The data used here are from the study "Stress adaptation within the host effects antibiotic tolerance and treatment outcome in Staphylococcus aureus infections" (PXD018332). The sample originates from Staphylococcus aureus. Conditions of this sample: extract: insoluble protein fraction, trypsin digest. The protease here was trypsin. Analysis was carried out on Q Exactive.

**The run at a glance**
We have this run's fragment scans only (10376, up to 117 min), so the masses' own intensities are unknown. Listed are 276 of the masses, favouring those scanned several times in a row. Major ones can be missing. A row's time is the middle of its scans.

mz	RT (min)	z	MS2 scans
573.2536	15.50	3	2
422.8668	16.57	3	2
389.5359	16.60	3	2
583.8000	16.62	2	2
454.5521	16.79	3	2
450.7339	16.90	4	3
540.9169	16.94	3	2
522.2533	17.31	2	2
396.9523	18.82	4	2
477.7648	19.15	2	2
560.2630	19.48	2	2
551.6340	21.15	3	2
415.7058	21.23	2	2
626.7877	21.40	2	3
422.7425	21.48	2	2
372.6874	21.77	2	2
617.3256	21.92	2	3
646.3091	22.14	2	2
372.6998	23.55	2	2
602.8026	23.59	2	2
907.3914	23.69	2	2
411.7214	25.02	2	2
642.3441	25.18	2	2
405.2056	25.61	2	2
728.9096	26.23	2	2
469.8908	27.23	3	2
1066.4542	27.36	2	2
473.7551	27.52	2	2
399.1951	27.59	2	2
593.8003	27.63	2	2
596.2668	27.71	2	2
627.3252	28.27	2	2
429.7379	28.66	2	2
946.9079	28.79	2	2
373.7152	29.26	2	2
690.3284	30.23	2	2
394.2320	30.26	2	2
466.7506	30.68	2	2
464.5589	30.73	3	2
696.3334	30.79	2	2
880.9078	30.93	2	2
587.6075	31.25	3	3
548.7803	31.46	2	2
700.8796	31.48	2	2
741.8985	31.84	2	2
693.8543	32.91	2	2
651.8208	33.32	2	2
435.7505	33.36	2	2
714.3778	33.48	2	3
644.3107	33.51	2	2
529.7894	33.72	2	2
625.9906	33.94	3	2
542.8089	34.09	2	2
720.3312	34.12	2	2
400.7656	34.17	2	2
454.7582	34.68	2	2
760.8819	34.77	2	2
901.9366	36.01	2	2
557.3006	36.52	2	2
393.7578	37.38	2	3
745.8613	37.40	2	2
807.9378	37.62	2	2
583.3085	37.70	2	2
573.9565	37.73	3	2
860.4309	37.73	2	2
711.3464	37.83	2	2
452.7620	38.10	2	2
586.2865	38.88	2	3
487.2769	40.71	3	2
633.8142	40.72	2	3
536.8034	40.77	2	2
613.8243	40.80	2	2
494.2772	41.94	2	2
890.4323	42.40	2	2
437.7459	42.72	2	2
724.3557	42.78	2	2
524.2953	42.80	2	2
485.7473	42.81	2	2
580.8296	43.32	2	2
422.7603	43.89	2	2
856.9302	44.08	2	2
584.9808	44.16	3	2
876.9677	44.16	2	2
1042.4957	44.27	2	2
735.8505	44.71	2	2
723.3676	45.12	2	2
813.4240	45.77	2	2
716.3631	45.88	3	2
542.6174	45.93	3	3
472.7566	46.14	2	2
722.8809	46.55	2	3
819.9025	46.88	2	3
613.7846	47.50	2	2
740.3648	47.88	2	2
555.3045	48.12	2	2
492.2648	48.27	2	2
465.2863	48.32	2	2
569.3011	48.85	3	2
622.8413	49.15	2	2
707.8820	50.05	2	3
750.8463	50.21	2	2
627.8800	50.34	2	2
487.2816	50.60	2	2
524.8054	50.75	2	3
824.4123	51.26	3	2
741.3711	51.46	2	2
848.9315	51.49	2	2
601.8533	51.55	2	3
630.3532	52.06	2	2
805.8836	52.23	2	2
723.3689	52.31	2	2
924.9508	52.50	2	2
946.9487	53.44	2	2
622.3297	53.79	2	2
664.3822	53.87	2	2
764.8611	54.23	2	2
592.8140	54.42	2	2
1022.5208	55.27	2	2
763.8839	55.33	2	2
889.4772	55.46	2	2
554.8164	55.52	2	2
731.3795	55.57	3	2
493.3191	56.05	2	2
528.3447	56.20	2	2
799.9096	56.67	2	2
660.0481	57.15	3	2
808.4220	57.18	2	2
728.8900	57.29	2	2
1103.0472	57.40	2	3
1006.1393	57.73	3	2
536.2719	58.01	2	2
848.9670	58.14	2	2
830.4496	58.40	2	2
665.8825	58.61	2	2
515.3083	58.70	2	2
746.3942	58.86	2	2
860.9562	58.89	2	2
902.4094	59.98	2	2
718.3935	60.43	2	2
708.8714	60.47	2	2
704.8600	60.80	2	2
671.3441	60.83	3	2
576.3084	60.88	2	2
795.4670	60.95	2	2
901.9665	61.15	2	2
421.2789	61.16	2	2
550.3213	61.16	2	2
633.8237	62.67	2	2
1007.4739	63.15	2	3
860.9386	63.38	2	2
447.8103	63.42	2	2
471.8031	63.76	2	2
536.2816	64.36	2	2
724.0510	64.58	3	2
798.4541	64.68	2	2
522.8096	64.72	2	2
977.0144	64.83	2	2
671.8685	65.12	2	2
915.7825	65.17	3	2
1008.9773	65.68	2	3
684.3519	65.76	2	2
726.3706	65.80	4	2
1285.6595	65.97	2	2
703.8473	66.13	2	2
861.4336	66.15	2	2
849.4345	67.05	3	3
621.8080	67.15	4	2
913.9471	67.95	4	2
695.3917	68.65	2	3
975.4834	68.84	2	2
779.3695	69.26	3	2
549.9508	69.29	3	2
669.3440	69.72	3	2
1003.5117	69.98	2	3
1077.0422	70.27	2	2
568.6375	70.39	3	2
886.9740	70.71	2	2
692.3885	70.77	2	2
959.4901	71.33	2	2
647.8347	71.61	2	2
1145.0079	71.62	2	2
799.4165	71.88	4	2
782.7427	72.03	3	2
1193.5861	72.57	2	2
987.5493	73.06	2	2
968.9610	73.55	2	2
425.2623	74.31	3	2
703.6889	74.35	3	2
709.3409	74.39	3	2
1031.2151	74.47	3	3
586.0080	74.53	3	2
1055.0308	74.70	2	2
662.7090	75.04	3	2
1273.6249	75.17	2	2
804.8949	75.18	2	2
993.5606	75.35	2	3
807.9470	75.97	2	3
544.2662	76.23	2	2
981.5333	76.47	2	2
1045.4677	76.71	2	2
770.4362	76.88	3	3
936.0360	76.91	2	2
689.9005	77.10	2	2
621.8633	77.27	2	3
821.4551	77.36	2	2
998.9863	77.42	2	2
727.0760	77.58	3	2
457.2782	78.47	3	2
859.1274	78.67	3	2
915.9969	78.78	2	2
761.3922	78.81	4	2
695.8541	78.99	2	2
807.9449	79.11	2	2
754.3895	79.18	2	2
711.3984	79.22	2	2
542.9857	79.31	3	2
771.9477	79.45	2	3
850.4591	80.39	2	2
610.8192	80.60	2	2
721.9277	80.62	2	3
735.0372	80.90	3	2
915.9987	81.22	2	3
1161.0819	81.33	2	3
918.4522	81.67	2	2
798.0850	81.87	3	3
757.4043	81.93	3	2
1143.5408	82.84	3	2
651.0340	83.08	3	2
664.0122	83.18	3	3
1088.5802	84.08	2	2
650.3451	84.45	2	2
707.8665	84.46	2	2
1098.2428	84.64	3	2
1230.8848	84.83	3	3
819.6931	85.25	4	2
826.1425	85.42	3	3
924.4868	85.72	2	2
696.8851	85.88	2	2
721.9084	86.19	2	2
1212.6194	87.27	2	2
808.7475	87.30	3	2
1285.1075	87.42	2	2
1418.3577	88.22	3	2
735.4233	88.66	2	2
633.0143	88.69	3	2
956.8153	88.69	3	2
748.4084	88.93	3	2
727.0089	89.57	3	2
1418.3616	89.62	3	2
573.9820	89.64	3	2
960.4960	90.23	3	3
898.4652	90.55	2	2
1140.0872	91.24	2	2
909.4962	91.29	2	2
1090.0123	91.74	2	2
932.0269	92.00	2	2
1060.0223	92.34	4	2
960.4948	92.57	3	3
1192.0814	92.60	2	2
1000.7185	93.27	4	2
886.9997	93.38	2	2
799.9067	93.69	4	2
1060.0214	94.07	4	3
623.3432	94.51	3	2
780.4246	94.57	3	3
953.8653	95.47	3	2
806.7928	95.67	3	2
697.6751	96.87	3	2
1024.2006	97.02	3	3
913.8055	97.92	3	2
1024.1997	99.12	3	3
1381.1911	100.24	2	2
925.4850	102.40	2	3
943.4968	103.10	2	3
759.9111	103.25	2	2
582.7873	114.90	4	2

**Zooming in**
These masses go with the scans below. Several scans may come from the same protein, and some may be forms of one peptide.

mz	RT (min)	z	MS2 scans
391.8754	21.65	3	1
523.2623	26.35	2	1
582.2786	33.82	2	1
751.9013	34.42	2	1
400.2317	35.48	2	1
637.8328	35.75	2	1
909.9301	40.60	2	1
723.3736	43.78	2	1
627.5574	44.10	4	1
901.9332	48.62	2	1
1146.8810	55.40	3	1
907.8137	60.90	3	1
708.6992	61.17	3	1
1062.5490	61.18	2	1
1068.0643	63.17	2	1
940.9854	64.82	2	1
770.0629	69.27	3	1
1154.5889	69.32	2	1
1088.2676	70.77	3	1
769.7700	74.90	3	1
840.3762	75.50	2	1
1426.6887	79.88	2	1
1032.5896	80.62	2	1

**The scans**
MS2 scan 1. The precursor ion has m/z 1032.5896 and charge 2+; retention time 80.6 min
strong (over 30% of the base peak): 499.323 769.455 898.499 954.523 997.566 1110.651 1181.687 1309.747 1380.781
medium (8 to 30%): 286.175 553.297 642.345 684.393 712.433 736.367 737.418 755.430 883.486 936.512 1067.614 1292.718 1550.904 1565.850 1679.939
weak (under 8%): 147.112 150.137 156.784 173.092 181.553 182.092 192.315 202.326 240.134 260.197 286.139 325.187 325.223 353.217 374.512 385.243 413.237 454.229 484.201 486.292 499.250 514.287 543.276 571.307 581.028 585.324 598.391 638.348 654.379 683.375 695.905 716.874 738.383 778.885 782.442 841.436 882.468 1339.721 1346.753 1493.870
Fragment assignments:
mz,ion
147.112,y1 +K
260.197,y2 +I
499.323,y5 +PAA
598.391,y6 +V
712.433,y7 +N
769.455,y8 +G
898.499,y9 +E
997.566,y10 +V
1110.651,y11 +I
1181.687,y12 +A
1309.747,y13 +Q
1380.781,y14 +A
1493.870,y15 +L
1679.939,y17 +EG
173.092,b2 +TA
286.175,b3 +I
385.243,b4 +V
514.287,b5 +E
571.307,b6 +G
684.393,b7 +L
755.430,b8 +A
883.486,b9 +Q
954.523,b10 +A
1067.614,b11 +I
1565.850,b16
1292.718,y13-NH3
553.297,b6-H2O
737.418,b8-H2O
936.512,b10-H2O
486.292,a5
240.134,int(PAA)
286.139,int(VEG)
353.217,int(PAAI)
413.237,int(AIVE)
Top candidate: TAIVEGLAQAIVEGNVPAAIK (prob. 99%)
Protein: ATP-dependent Clp protease ATP-binding subunit ClpL (clpL, Q99R88)

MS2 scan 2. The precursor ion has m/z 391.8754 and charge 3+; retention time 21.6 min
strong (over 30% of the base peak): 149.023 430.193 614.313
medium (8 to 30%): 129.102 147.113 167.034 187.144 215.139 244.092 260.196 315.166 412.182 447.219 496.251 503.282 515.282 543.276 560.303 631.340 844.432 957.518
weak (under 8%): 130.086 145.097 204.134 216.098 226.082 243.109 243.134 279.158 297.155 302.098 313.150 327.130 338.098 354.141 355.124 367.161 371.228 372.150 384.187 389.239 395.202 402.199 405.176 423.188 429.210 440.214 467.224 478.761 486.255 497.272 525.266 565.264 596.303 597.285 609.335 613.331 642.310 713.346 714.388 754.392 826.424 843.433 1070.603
Fragment assignments:
mz,ion
147.113,y1 +K
260.196,y2 +I
389.239,y3 +E
503.282,y4 +N
631.340,y5 +Q
315.166,b3 +KAD
430.193,b4 +D
543.276,b5 +I
129.102,y1-H2O
130.086,y1-NH3
371.228,y3-H2O
486.255,y4-NH3
613.331,y5-H2O
614.313,y5-NH3
297.155,b3-H2O
412.182,b4-H2O
525.266,b5-H2O
384.187,b7-H2O++
402.199,a4
515.282,a5
302.098,int(ADD)
354.141,int(QNE-H2O)
372.150,int(QNE)
Top candidate: KADDIQNEIK (prob. 99%)
Protein: ATP-dependent Clp protease ATP-binding subunit ClpL (clpL, Q99R88)

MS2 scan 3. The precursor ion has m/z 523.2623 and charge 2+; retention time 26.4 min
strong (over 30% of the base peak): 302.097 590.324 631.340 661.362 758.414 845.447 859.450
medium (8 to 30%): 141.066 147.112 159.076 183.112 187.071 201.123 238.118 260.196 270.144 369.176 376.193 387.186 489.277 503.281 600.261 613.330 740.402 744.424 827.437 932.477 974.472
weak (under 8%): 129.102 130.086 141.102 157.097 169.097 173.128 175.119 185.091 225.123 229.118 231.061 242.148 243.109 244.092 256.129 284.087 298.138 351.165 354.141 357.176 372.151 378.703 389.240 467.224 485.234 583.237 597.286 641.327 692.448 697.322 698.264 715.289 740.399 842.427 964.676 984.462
Compared with scan 2, this peptide measures about 128.09 Da lighter. Shared peaks include that scan's y1, y2, y3, y4 and y5. Moved by the same mass: scan 2's b3 to 187.071 (b2 here), b4 to 302.097 (b3 here).
Fragment assignments:
mz,ion
147.112,y1 +K
260.196,y2 +I
389.240,y3 +E
503.281,y4 +N
631.340,y5 +Q
744.424,y6 +I
859.450,y7 +D
974.472,y8 +D
187.071,b2 +AD
302.097,b3 +D
129.102,y1-H2O
130.086,y1-NH3
613.330,y5-H2O
842.427,y7-NH3
284.087,b3-H2O
159.076,a2
354.141,int(QNE-H2O)
357.176,int(DIQ)
372.151,int(QNE)
485.234,int(IQNE)
Top candidate: ADDIQNEIK (prob. 99%)
Protein: ATP-dependent Clp protease ATP-binding subunit ClpL (clpL, Q99R88)

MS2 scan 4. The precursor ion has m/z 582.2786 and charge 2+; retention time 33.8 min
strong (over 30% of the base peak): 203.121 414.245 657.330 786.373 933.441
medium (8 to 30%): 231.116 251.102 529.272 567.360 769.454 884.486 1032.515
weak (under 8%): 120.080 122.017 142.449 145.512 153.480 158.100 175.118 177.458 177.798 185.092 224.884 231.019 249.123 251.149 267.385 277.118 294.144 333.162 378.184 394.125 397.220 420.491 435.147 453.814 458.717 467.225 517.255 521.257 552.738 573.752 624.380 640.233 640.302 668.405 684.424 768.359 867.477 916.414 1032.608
Fragment assignments:
mz,ion
175.118,y1 +R
414.245,y4 +PAA
529.272,y5 +D
657.330,y6 +Q
786.373,y7 +E
933.441,y8 +F
467.225,y8++
1032.515,y9 +V
231.116,b2 +MV
378.184,b3 +F
397.220,y4-NH3
640.302,y6-NH3
768.359,y7-H2O
916.414,y8-NH3
203.121,a2
249.123,int(FE-CO)
277.118,int(FE)
120.080,imm. F
Top candidate: MVFEQDPAAR (prob. 99%)
Protein: Serine acetyltransferase (cysE, P67764)

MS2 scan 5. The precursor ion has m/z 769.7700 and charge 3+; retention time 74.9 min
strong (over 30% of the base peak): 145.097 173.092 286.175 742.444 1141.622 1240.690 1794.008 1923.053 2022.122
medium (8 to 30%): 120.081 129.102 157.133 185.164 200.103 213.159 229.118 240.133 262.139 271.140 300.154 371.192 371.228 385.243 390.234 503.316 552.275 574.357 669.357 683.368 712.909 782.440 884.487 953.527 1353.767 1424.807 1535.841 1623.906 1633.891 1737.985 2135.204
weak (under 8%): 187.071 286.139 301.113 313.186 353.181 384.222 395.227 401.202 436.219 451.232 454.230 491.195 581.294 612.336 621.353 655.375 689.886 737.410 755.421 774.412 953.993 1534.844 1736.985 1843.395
Compared with scan 1, this peptide measures about 243.12 Da heavier. Shared peaks include that scan's b2, b3, b4 and b8. Shifted by that mass: scan 1's y1 to 390.234 (y3 here), y2 to 503.316 (y4 here), y5 to 742.444 (y7 here), y9 to 1141.622 (y11 here), y10 to 1240.690 (y12 here).
Fragment assignments:
mz,ion
262.139,y2 +DK
390.234,y3 +K
503.316,y4 +I
574.357,y5 +A
742.444,y7 +PA
1141.622,y11
1240.690,y12 +V
1353.767,y13 +I
1424.807,y14 +A
712.909,y14++
1623.906,y16 +AQ
1736.985,y17 +L
1794.008,y18 +G
1923.053,y19 +E
2022.122,y20 +V
2135.204,y21 +I
173.092,b2 +TA
286.175,b3 +I
385.243,b4 +V
755.421,b8
129.102,y1-H2O
612.336,y12-NH3++
1534.844,y15-H2O
1535.841,y15-NH3
145.097,a2
185.164,int(IV-CO)
187.071,int(EG)
200.103,int(AQ)
213.159,int(IV)
229.118,int(VE)
240.133,int(PAA)
271.140,int(AQA)
286.139,int(VEG)
300.154,int(EGL)
301.113,int(EGN)
313.186,int(LAQ)
371.192,int(EGLA)
384.222,int(LAQA)
Top candidate: TAIVEGLAQAIVEGNVPAAIKDK (prob. 99%)
Protein: ATP-dependent Clp protease ATP-binding subunit ClpL (clpL, Q99R88)

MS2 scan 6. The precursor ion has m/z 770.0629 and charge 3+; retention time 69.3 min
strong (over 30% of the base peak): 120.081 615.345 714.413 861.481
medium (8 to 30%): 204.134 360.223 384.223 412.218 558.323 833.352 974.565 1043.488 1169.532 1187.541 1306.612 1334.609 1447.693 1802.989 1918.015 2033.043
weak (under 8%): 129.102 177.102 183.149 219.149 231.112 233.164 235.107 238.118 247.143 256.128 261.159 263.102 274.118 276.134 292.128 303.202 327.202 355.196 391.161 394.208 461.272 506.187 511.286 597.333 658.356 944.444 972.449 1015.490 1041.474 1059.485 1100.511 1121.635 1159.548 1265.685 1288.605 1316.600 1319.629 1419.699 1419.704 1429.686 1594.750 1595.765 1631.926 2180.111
Fragment assignments:
mz,ion
204.134,y2 +GK
303.202,y3 +V
360.223,y4 +G
461.272,y5 +T
558.323,y6 +P
615.345,y7 +G
714.413,y8 +V
861.481,y9 +F
974.565,y10 +L
1121.635,y11 +F
1265.685,y13 +GS
1631.926,y16 +RPI
1802.989,y18 +GN
1918.015,y19 +D
2033.043,y20 +D
2180.111,y21 +F
276.134,b3 +AGF
391.161,b4 +D
506.187,b5 +D
833.352,b8 +GNR
1043.488,b10 +PI
1100.511,b11 +G
1187.541,b12 +S
1334.609,b13 +F
1447.693,b14 +L
1594.750,b15 +F
129.102,y1-H2O
597.333,y7-H2O
1169.532,b12-H2O
1316.600,b13-H2O
1429.686,b14-H2O
1015.490,a10
1159.548,a12
1306.612,a13
1419.699,a14
219.149,int(FV-CO)
233.164,int(FL-CO)
235.107,int(SF)
238.118,int(GPT-H2O)
247.143,int(FV)
256.128,int(GPT)
261.159,int(FL)
263.102,int(FD)
274.118,int(GSF-H2O)
292.128,int(GSF)
355.196,int(PIGS)
412.218,int(PTGVG)
120.081,imm. F
1595.765,b15 isotope
Top candidate: AGFDDGNRPIGSFLFVGPTGVGK (prob. 99%)
Protein: ATP-dependent Clp protease ATP-binding subunit ClpL (clpL, Q99R88)

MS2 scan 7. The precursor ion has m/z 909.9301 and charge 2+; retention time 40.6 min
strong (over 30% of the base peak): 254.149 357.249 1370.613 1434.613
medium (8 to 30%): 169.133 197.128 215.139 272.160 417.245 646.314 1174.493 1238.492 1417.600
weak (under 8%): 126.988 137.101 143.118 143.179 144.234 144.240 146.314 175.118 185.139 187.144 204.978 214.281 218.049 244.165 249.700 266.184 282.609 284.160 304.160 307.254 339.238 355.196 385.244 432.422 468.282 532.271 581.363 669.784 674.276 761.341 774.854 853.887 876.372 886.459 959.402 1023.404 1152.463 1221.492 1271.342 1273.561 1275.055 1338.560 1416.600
Fragment assignments:
mz,ion
175.118,y1 +R
304.160,y2 +E
417.245,y3 +I
532.271,y4 +D
646.314,y5 +N
761.341,y6 +D
876.372,y7 +D
1023.404,y8 +M[Oxidation]
1238.492,y10 +SQ
1434.613,y12 +PV
215.139,b2 +LT
272.160,b3 +G
385.244,b4 +I
581.363,b6 +PV
959.402,y8-CH4SO
1174.493,y10-CH4SO
1273.561,y11-CH4SO
1370.613,y12-CH4SO
1416.600,y12-H2O
197.128,b2-H2O
254.149,b3-H2O
187.144,a2
244.165,a3
357.249,a4
284.160,int(PVS)
674.276,int(PVSQM[Oxidation]D)
Top candidate: LTGIPVSQM[Oxidation]DDNDIER (prob. 99%)
Protein: ATP-dependent Clp protease ATP-binding subunit ClpL (clpL, Q99R88)

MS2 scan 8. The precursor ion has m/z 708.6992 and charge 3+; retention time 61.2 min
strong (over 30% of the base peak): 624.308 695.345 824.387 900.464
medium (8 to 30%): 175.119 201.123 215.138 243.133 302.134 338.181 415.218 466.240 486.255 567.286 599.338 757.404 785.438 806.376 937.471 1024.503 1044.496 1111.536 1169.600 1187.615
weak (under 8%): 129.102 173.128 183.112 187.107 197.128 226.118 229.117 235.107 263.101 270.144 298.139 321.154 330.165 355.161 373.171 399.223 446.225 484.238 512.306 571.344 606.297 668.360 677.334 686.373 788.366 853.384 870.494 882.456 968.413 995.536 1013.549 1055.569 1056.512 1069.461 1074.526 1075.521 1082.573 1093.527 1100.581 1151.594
Fragment assignments:
mz,ion
175.119,y1 +R
338.181,y2 +Y
466.240,y3 +Q
567.286,y4 +T
624.308,y5 +G
695.345,y6 +A
824.387,y7 +E
937.471,y8 +L
1024.503,y9 +S
1111.536,y10 +S
373.171,b3 +DKE
486.255,b4 +I
599.338,b5 +I
686.373,b6 +S
785.438,b7 +V
900.464,b8 +D
1013.549,b9 +I
1100.581,b10 +S
1187.615,b11 +S
321.154,y2-NH3
606.297,y5-H2O
677.334,y6-H2O
806.376,y7-H2O
1093.527,y10-H2O
226.118,b2-H2O
355.161,b3-H2O
668.360,b6-H2O
882.456,b8-H2O
995.536,b9-H2O
1082.573,b10-H2O
1169.600,b11-H2O
571.344,a5
173.128,int(IS-CO)
183.112,int(IS-H2O)
187.107,int(SV)
201.123,int(IS)
215.138,int(EI-CO)
229.117,int(DI)
243.133,int(EI)
302.134,int(SVD)
330.165,int(SLE)
415.218,int(ISVD)
Top candidate: DKEIISVDISSLEAGTQYR (prob. 99%)
Protein: ATP-dependent Clp protease ATP-binding subunit ClpL (clpL, Q99R88)
Probably co-isolated: DFVNALPTLPDSK (2+), giving b2 263.101, y4 446.225, y7 757.404, y8 870.494, y10 1055.569

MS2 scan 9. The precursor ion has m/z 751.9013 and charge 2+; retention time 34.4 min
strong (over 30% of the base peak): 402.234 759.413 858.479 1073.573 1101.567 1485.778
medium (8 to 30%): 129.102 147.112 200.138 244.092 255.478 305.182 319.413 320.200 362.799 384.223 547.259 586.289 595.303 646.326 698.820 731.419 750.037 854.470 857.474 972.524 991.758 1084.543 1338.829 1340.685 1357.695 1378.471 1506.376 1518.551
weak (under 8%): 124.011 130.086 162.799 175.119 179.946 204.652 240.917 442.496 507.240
Fragment assignments:
mz,ion
147.112,y1 +K
305.182,y3 +SA
402.234,y4 +P
857.474,y8
547.259,b4
646.326,b5 +V
759.413,b6 +L
858.479,b7 +V
972.524,b8 +N
1101.567,b9 +E
129.102,y1-H2O
130.086,y1-NH3
200.138,y2-H2O
384.223,y4-H2O
1084.543,b9-NH3
731.419,a6
1073.573,a9
244.092,int(NE)
Top candidate: RFNEVLVNEPSAK (prob. 99%)
Protein: ATP-dependent Clp protease ATP-binding subunit ClpL (clpL, Q99R88)

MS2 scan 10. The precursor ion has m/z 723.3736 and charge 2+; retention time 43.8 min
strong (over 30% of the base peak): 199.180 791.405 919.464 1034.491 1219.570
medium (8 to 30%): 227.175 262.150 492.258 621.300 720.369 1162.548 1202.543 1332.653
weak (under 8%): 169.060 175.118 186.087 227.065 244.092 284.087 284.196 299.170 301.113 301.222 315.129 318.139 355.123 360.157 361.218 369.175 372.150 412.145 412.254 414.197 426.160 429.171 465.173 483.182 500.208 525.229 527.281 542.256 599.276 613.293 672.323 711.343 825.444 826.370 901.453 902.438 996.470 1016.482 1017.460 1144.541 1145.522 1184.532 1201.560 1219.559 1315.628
Fragment assignments:
mz,ion
175.118,y1 +R
262.150,y2 +S
361.218,y3 +V
492.258,y4 +M
621.300,y5 +E
720.369,y6 +V
791.405,y7 +A
919.464,y8 +Q
1034.491,y9 +D
1162.548,y10 +Q
1219.570,y11 +G
1332.653,y12 +I
227.175,b2 +II
284.196,b3 +G
412.254,b4 +Q
527.281,b5 +D
825.444,b8 +QAV
901.453,y8-H2O
902.438,y8-NH3
1016.482,y9-H2O
1017.460,y9-NH3
1144.541,y10-H2O
1145.522,y10-NH3
1201.560,y11-H2O
1202.543,y11-NH3
1315.628,y12-NH3
199.180,a2
186.087,int(GQ)
244.092,int(QD)
299.170,int(IGQ)
301.113,int(GQD)
315.129,int(DQA)
360.157,int(VEM)
372.150,int(QDQ)
414.197,int(IGQD)
429.171,int(GQDQ)
Top candidate: IIGQDQAVEMVSR (prob. 99%)
Protein: ATP-dependent Clp protease ATP-binding subunit ClpL (clpL, Q99R88)

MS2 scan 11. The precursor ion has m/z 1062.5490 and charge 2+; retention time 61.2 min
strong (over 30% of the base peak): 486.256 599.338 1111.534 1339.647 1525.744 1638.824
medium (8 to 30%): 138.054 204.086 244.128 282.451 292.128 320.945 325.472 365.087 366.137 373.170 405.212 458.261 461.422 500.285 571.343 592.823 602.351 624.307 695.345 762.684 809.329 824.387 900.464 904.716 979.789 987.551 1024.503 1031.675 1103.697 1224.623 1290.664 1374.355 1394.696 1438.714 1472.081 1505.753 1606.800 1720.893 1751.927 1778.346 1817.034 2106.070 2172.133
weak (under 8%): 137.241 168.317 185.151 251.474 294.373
Same neutral mass as scan 8, at another charge and at about the same time. Shared peaks include that scan's b4, b5, b8, y5, y6, y7, y9 and y10.
Fragment assignments:
mz,ion
624.307,y5
695.345,y6 +A
824.387,y7 +E
1024.503,y9 +SL
1111.534,y10 +S
1224.623,y11 +I
1339.647,y12 +D
1438.714,y13 +V
1525.744,y14 +S
1638.824,y15 +I
1751.927,y16 +I
244.128,b2 +DK
373.170,b3 +E
486.256,b4 +I
599.338,b5 +I
900.464,b8 +SVD
458.261,a4
571.343,a5
292.128,int(QY)
Top candidate: DKEIISVDISSLEAGTQYR (prob. 99%)
Protein: ATP-dependent Clp protease ATP-binding subunit ClpL (clpL, Q99R88)

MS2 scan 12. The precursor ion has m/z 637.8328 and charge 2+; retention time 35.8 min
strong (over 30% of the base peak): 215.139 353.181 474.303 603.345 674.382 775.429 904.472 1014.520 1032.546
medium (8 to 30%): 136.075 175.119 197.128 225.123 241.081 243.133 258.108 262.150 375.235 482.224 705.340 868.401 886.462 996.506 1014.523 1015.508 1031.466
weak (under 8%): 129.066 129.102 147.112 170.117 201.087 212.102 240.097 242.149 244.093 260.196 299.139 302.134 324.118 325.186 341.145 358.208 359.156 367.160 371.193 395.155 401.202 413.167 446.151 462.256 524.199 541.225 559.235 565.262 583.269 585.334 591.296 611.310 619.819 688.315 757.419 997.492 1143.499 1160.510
Fragment assignments:
mz,ion
175.119,y1 +R
262.150,y2 +S
375.235,y3 +L
474.303,y4 +V
603.345,y5 +E
674.382,y6 +A
775.429,y7 +T
904.472,y8 +E
243.133,b2 +EI
371.193,b3 +Q
358.208,y3-NH3
585.334,y5-H2O
757.419,y7-H2O
886.462,y8-H2O
1014.523,y9-H2O
1015.508,y9-NH3
225.123,b2-H2O
353.181,b3-H2O
482.224,b4-H2O
583.269,b5-H2O
215.139,a2
201.087,int(AE)
240.097,int(QE-H2O)
242.149,int(IQ)
258.108,int(QE)
302.134,int(ETA)
341.145,int(QET-H2O)
359.156,int(QET)
401.202,int(TAEV)
Top candidate: EIQETAEVLSR (prob. 99%)
Protein: ATP-dependent Clp protease ATP-binding subunit ClpL (clpL, Q99R88)

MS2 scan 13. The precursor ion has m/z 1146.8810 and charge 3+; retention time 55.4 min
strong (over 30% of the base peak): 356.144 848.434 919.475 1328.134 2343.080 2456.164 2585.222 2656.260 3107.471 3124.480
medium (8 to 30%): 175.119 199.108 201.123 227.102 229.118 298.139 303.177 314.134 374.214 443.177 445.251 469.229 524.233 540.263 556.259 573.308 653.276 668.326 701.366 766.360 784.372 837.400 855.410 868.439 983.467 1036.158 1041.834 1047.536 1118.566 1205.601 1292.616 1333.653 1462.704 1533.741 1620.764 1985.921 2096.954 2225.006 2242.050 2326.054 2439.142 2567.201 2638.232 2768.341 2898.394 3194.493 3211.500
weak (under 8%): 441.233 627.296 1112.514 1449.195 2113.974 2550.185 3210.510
Fragment assignments:
mz,ion
175.119,y1 +R
303.177,y2 +Q
374.214,y3 +A
445.251,y4 +A
573.308,y5 +Q
701.366,y6 +Q
848.434,y7 +F
919.475,y8 +A
1047.536,y9 +Q
1118.566,y10 +A
1205.601,y11 +S
1333.653,y12 +Q
1462.704,y13 +E
1533.741,y14 +A
1620.764,y15 +S
1985.921,y19
2113.974,y20 +Q
2242.050,y21 +Q
2343.080,y22 +T
2456.164,y23 +L
1292.616,y24++ +Q
1328.134,y25++ +A
2768.341,y26 +L
1449.195,y27++ +E
1041.834,y29+++ +PE
3210.510,y30 +S
229.118,b2 +EV
784.372,b7
855.410,b8 +A
983.467,b9 +Q
2096.954,y20-NH3
2225.006,y21-NH3
1112.514,y21-H2O++
2326.054,y22-NH3
2439.142,y23-NH3
2567.201,y24-NH3
2638.232,y25-NH3
298.139,b3-H2O
524.233,b5-H2O
653.276,b6-H2O
766.360,b7-H2O
837.400,b8-H2O
201.123,a2
199.108,int(PE-CO)
227.102,int(PE)
314.134,int(SPE)
356.144,int(PEE)
443.177,int(SPEE)
469.229,int(PEEL)
540.263,int(PEELA)
668.326,int(PEELAQ)
3211.500,y30 isotope
Top candidate: EVSPEELAQLTQQGGNHSAEQSAQAFQQAAQR (prob. 99%)
Protein: a variant or close relative of ATP-dependent Clp protease ATP-binding subunit ClpL (clpL, Q99R88)

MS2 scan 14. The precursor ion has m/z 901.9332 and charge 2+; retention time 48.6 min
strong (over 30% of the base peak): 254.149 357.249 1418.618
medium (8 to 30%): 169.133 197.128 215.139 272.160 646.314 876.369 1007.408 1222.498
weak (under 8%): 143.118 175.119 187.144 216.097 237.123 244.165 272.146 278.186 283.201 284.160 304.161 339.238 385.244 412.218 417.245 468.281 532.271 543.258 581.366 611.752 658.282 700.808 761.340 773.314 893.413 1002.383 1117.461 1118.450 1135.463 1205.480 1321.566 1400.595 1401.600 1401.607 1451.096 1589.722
Against scan 7, this peptide measures about 15.99 Da lighter. Shared peaks include scan 7's b6, y1, y2, y3, y4, y5, y6 and y7. Moved by the same mass: scan 7's y8 to 1007.408, y10 to 1222.498, y12 to 1418.618.
Fragment assignments:
mz,ion
175.119,y1 +R
304.161,y2 +E
417.245,y3 +I
532.271,y4 +D
646.314,y5 +N
761.340,y6 +D
876.369,y7 +D
1007.408,y8 +M
1135.463,y9 +Q
1222.498,y10 +S
611.752,y10++
1321.566,y11 +V
1418.618,y12 +P
215.139,b2 +LT
272.160,b3 +G
385.244,b4 +I
581.366,b6 +PV
1117.461,y9-H2O
1205.480,y10-NH3
1400.595,y12-H2O
1401.600,y12-NH3
700.808,y12-H2O++
197.128,b2-H2O
254.149,b3-H2O
187.144,a2
244.165,a3
357.249,a4
893.413,p-NH3++
216.097,int(SQ)
284.160,int(PVS)
412.218,int(PVSQ)
543.258,int(PVSQM)
658.282,int(PVSQMD)
Top candidate: LTGIPVSQMDDNDIER (prob. 99%)
Protein: ATP-dependent Clp protease ATP-binding subunit ClpL (clpL, Q99R88)

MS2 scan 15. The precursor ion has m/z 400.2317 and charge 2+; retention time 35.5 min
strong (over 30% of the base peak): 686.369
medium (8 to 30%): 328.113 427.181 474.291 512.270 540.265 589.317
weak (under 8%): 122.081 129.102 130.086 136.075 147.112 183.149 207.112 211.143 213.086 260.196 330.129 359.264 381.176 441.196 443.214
Fragment assignments:
mz,ion
147.112,y1 +K
260.196,y2 +L
359.264,y3 +V
474.291,y4 +D
589.317,y5 +D
686.369,y6 +P
211.143,b2 +LP
441.196,b4 +DD
540.265,b5 +V
129.102,y1-H2O
130.086,y1-NH3
183.149,a2
512.270,a5
213.086,int(PD)
328.113,int(PDD)
330.129,int(DDV)
427.181,int(PDDV)
443.214,int(DDVL)
Top candidate: LPDDVLK (prob. 99%)
Protein: ATP-dependent Clp protease ATP-binding subunit ClpL (clpL, Q99R88)

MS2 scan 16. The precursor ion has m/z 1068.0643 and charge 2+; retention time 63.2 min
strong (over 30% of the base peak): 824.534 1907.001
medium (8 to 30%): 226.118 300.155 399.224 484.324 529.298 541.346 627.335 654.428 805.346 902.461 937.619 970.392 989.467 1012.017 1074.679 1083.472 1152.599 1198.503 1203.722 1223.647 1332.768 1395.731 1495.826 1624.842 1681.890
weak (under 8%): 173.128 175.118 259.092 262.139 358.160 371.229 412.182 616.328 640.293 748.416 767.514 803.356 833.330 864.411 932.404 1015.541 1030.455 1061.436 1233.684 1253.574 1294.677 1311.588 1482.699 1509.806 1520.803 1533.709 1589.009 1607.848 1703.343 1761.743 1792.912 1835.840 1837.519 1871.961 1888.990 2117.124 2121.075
Fragment assignments:
mz,ion
262.139,y2 +DK
529.298,y5 +PAV
616.328,y6 +S
902.461,y9 +SAQ
1015.541,y10 +L
1152.599,y11 +H
1223.647,y12 +A
1294.677,y13 +A
1395.731,y14 +T
300.155,b3 +AID
399.224,b4 +V
627.335,b6 +LD
1233.684,b12
371.229,a4
Top candidate: AIDVLDITAAHLSAQSPAVDK (prob. 90%)
Protein: ATP-dependent Clp protease ATP-binding subunit ClpL (clpL, Q99R88)

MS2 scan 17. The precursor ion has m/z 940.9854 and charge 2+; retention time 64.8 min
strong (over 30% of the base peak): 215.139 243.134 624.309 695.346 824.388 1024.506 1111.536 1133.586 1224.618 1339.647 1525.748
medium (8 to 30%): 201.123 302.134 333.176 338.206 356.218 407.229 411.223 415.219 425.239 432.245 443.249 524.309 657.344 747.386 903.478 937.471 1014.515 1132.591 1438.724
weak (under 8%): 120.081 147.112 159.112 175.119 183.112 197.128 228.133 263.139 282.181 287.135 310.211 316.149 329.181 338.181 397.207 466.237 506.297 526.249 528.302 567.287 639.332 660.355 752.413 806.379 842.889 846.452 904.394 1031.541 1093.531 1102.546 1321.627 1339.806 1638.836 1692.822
Compared with scan 8, this peptide measures about 243.12 Da lighter. Recurring here: that scan's y3, y4, y5, y6, y7, y8, y9 and y10. Moved by the same mass: that scan's b4 to 243.134 (b2 here), b5 to 356.218 (b3 here), b6 to 443.249 (b4 here), b8 to 657.344 (b6 here).
Fragment assignments:
mz,ion
175.119,y1 +R
338.181,y2 +Y
466.237,y3 +Q
567.287,y4 +T
624.309,y5 +G
695.346,y6 +A
824.388,y7 +E
937.471,y8 +L
1024.506,y9 +S
1111.536,y10 +S
1224.618,y11 +I
1339.647,y12 +D
1438.724,y13 +V
1525.748,y14 +S
1638.836,y15 +I
243.134,b2 +EI
356.218,b3 +I
443.249,b4 +S
657.344,b6 +VD
806.379,y7-H2O
1093.531,y10-H2O
1321.627,y12-H2O
338.206,b3-H2O
425.239,b4-H2O
524.309,b5-H2O
639.332,b6-H2O
752.413,b7-H2O
215.139,a2
183.112,int(IS-H2O)
201.123,int(IS)
287.135,int(GTQ)
302.134,int(SVD)
316.149,int(DIS)
415.219,int(ISVD)
Top candidate: EIISVDISSLEAGTQYR (prob. 99%)
Protein: ATP-dependent Clp protease ATP-binding subunit ClpL (clpL, Q99R88)

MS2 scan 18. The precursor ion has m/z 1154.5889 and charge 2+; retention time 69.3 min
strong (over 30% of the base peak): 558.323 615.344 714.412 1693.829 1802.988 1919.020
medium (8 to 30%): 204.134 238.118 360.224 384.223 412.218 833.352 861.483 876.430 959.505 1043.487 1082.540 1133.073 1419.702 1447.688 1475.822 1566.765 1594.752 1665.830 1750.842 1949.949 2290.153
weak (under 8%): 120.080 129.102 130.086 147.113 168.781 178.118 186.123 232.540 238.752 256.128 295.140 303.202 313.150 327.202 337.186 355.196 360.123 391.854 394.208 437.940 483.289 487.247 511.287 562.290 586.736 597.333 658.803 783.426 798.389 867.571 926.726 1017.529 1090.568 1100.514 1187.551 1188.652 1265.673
The same neutral mass as scan 6, in a different charge state and at about the same time. Shared peaks include that scan's y2, y3, y4, y6, y7, y8, y9 and y18.
Fragment assignments:
mz,ion
147.113,y1 +K
204.134,y2 +G
303.202,y3 +V
360.224,y4 +G
558.323,y6 +PT
615.344,y7 +G
714.412,y8 +V
861.483,y9 +F
1475.822,y15
1802.988,y18 +GNR
959.505,y19++ +D
833.352,b8
1043.487,b10 +PI
1100.514,b11 +G
1187.551,b12 +S
1447.688,b14 +FL
1594.752,b15 +F
1693.829,b16 +V
1750.842,b17 +G
129.102,y1-H2O
130.086,y1-NH3
186.123,y2-H2O
597.333,y7-H2O
658.803,b13-H2O++
1419.702,a14
1566.765,a15
1665.830,a16
238.118,int(GPT-H2O)
256.128,int(GPT)
313.150,int(GPTG)
355.196,int(PIGS)
412.218,int(PTGVG)
120.080,imm. F
Top candidate: AGFDDGNRPIGSFLFVGPTGVGK (prob. 99%)
Protein: ATP-dependent Clp protease ATP-binding subunit ClpL (clpL, Q99R88)

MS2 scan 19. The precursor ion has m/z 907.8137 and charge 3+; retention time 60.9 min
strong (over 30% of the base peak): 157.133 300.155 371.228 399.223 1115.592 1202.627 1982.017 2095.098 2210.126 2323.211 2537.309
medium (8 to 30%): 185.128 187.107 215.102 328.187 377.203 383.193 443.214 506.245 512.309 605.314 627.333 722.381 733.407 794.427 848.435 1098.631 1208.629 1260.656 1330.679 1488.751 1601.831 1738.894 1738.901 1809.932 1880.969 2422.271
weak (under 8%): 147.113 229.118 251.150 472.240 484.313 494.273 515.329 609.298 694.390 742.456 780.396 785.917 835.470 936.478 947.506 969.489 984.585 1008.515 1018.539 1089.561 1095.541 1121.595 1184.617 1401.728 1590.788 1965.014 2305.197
Relative to scan 16, this peptide measures about 586.31 Da heavier. The peaks in common include that scan's b3, b4 and b6. Moved by the same mass: scan 16's y2 to 848.435 (y7 here), y5 to 1115.592 (y10 here), y6 to 1202.627 (y11 here), y9 to 1488.751 (y14 here), y10 to 1601.831 (y15 here).
Fragment assignments:
mz,ion
147.113,y1 +K
377.203,y3 +TE
506.245,y4 +E
605.314,y5 +V
733.407,y6 +K
848.435,y7 +D
947.506,y8 +V
1018.539,y9 +A
1115.592,y10 +P
1202.627,y11 +S
1330.679,y12 +Q
1401.728,y13 +A
1488.751,y14 +S
1601.831,y15 +L
1738.894,y16 +H
1809.932,y17 +A
1880.969,y18 +A
1982.017,y19 +T
2095.098,y20 +I
2210.126,y21 +D
2323.211,y22 +L
2422.271,y23 +V
2537.309,y24 +D
185.128,b2 +AI
300.155,b3 +D
399.223,b4 +V
512.309,b5 +L
627.333,b6 +D
1184.617,y11-H2O
2305.197,y22-H2O
157.133,a2
371.228,a4
484.313,a5
187.107,int(DV-CO)
215.102,int(DV)
251.150,int(HL)
328.187,int(IDV)
383.193,int(PAVD)
443.214,int(DVLD)
472.240,int(DKVE)
Top candidate: AIDVLDITAAHLSAQSPAVDKVETEK (prob. 99%)
Protein: ATP-dependent Clp protease ATP-binding subunit ClpL (clpL, Q99R88)
Probably co-isolated: IDPTQYNELQVNLIR (2+), giving b2 229.118, y4 515.329, y6 742.456, y8 984.585, y9 1098.631

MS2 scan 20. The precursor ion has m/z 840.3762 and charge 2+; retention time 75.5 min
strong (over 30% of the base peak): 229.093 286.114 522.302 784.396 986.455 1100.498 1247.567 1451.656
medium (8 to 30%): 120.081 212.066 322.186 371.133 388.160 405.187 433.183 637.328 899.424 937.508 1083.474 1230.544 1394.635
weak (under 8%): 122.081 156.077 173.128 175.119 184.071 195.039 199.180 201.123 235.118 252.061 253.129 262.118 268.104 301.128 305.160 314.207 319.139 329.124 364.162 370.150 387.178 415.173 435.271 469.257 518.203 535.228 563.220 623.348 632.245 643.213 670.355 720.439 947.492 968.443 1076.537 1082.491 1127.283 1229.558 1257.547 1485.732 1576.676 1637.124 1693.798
Fragment assignments:
mz,ion
175.119,y1 +R
322.186,y2 +F
435.271,y3 +I
522.302,y4 +S
637.328,y5 +D
784.396,y6 +F
899.424,y7 +D
986.455,y8 +S
1100.498,y9 +N
1247.567,y10 +F
1394.635,y11 +F
1451.656,y12 +G
229.093,b2 +NN
286.114,b3 +G
433.183,b4 +F
305.160,y2-NH3
968.443,y8-H2O
1082.491,y9-H2O
1083.474,y9-NH3
1229.558,y10-H2O
1230.544,y10-NH3
212.066,b2-NH3
268.104,b3-H2O
415.173,b4-H2O
563.220,b5-NH3
405.187,a4
173.128,int(SI-CO)
201.123,int(SI)
262.118,int(FN)
319.139,int(NGF)
120.081,imm. F
Top candidate: NNGFFNSDFDSIFR (prob. 99%)
Protein: ATP-dependent Clp protease ATP-binding subunit ClpL (clpL, Q99R88)

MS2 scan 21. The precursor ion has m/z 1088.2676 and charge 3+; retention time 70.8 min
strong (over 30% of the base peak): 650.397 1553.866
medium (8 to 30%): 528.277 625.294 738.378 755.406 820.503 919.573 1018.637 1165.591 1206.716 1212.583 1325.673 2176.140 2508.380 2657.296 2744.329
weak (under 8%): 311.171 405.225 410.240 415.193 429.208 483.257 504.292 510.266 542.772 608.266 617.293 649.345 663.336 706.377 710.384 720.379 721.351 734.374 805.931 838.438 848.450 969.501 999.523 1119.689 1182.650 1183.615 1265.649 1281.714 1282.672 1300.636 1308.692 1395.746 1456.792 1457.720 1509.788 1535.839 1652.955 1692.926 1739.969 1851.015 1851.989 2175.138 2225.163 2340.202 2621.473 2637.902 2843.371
Fragment assignments:
mz,ion
650.397,y6
820.503,y8 +GI
919.573,y9 +V
1018.637,y10 +V
1119.689,y11 +T
1206.716,y12 +S
1553.866,y15 +PSY
1739.969,y17 +SV
2508.380,y25
2621.473,y26 +I
429.208,b4
528.277,b5 +V
755.406,b7 +NI
1183.615,b12
1282.672,b13 +V
1395.746,b14 +L
1851.015,y18-NH3
510.266,b5-H2O
625.294,b6-NH3
738.378,b7-NH3
1165.591,b12-H2O
1265.649,b13-NH3
405.225,int(IPGH)
415.193,int(NSNV)
504.292,int(PGHIV)
Top candidate: INSNVNIGANSVVLQSVPSYSTVVGIPGHIVK (prob. 99%)
Protein: Serine acetyltransferase (cysE, P67764)

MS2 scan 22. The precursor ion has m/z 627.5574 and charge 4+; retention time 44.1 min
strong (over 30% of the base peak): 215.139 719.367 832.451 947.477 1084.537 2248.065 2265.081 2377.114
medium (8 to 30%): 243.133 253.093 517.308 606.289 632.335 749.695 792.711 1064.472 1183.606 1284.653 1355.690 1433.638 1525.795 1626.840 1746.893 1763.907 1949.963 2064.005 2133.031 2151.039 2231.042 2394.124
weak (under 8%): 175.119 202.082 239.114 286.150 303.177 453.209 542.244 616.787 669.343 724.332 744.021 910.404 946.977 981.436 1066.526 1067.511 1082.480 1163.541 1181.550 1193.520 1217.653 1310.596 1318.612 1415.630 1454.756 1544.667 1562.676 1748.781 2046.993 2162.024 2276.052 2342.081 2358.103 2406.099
Fragment assignments:
mz,ion
175.119,y1 +R
303.177,y2 +Q
517.308,y4 +TI
632.335,y5 +D
719.367,y6 +S
832.451,y7 +I
947.477,y8 +D
1084.537,y9 +H
1183.606,y10 +V
1284.653,y11 +T
1355.690,y12 +A
1454.756,y13 +V
1525.795,y14 +A
1626.840,y15 +T
1763.907,y16 +H
946.977,y17++ +E
1949.963,y18 +G
2064.005,y19 +N
2151.039,y20 +S
2265.081,y21 +N
2394.124,y22 +E
243.133,b2 +LE
286.150,y2-NH3
1066.526,y9-H2O
1067.511,y9-NH3
669.343,y12-H2O++
2046.993,y19-NH3
2133.031,y20-H2O
2248.065,y21-NH3
2377.114,y22-NH3
215.139,a2
202.082,int(NS)
239.114,int(HT)
253.093,int(HD)
453.209,int(TVHD)
Top candidate: LENSNGEHTAVATVHDISDTIQR (prob. 99%)
Protein: ATP-dependent Clp protease ATP-binding subunit ClpL (clpL, Q99R88)

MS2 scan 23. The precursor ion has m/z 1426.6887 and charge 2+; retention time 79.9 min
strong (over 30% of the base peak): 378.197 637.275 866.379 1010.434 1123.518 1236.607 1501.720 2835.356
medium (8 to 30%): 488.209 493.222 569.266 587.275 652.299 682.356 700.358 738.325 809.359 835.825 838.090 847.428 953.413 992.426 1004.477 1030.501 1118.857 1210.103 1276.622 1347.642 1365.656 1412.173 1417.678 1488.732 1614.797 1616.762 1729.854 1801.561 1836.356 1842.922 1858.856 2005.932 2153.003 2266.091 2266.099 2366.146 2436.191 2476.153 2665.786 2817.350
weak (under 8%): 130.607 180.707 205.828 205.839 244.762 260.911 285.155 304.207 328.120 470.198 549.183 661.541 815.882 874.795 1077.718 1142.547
Fragment assignments:
mz,ion
378.197,y4
493.222,y5 +D
637.275,y7 +GS
738.325,y8 +T
809.359,y9 +A
866.379,y10 +G
953.413,y11 +S
1010.434,y12 +G
1123.518,y13 +I
1236.607,y14 +I
1501.720,y16 +HQ
1614.797,y17 +I
1858.856,y19 +DE
2005.932,y20 +F
2153.003,y21 +F
2266.099,y22 +L
2436.191,y24 +AV
488.209,b5
587.275,b6 +V
700.358,b7 +L
847.428,b8 +F
1616.762,b14
1729.854,b15 +I
1842.922,b16 +I
992.426,y12-H2O
1347.642,y15-NH3
470.198,b5-H2O
569.266,b6-H2O
682.356,b7-H2O
1417.678,p-H2O++
285.155,int(NAV)
Top candidate: SSQNAVLFFDEIHQIIGSGATGSDSGSK (prob. 99%)
Protein: ATP-dependent Clp protease ATP-binding subunit ClpL (clpL, Q99R88)

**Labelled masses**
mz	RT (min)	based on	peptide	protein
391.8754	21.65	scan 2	KADDIQNEIK	clpL
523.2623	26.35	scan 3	ADDIQNEIK	clpL
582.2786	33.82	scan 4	MVFEQDPAAR	cysE
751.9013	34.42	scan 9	RFNEVLVNEPSAK	clpL
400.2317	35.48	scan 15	LPDDVLK	clpL
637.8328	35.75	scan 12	EIQETAEVLSR	clpL
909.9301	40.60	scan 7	LTGIPVSQM[Oxidation]DDNDIER	clpL
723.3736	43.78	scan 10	IIGQDQAVEMVSR	clpL
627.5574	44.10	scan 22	LENSNGEHTAVATVHDISDTIQR	clpL
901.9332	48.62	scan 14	LTGIPVSQMDDNDIER	clpL
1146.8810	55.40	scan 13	EVSPEELAQLTQQGGNHSAEQSAQAFQQAAQR	a variant or close relative of clpL
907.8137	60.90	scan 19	AIDVLDITAAHLSAQSPAVDKVETEK	clpL
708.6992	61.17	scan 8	DKEIISVDISSLEAGTQYR	clpL
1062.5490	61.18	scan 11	DKEIISVDISSLEAGTQYR	clpL
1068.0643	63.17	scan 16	AIDVLDITAAHLSAQSPAVDK	clpL
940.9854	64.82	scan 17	EIISVDISSLEAGTQYR	clpL
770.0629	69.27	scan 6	AGFDDGNRPIGSFLFVGPTGVGK	clpL
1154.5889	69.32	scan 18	AGFDDGNRPIGSFLFVGPTGVGK	clpL
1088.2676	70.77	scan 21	INSNVNIGANSVVLQSVPSYSTVVGIPGHIVK	cysE
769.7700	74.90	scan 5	TAIVEGLAQAIVEGNVPAAIKDK	clpL
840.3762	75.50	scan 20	NNGFFNSDFDSIFR	clpL
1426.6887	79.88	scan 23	SSQNAVLFFDEIHQIIGSGATGSDSGSK	clpL
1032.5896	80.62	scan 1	TAIVEGLAQAIVEGNVPAAIK	clpL

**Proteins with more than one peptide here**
- Scans 1, 2, 3, 5, 6, 7, 8, 9, 10, 11, 12, 13, 14, 15, 16, 17, 18, 19, 20, 22 and 23: 18 peptides of ATP-dependent Clp protease ATP-binding subunit ClpL (clpL, Q99R88) or of its close relatives.
- Scans 4 and 21: 2 peptides of Serine acetyltransferase (cysE, P67764). These scans cover residues 11-20 and 138-169 of its 213 residues.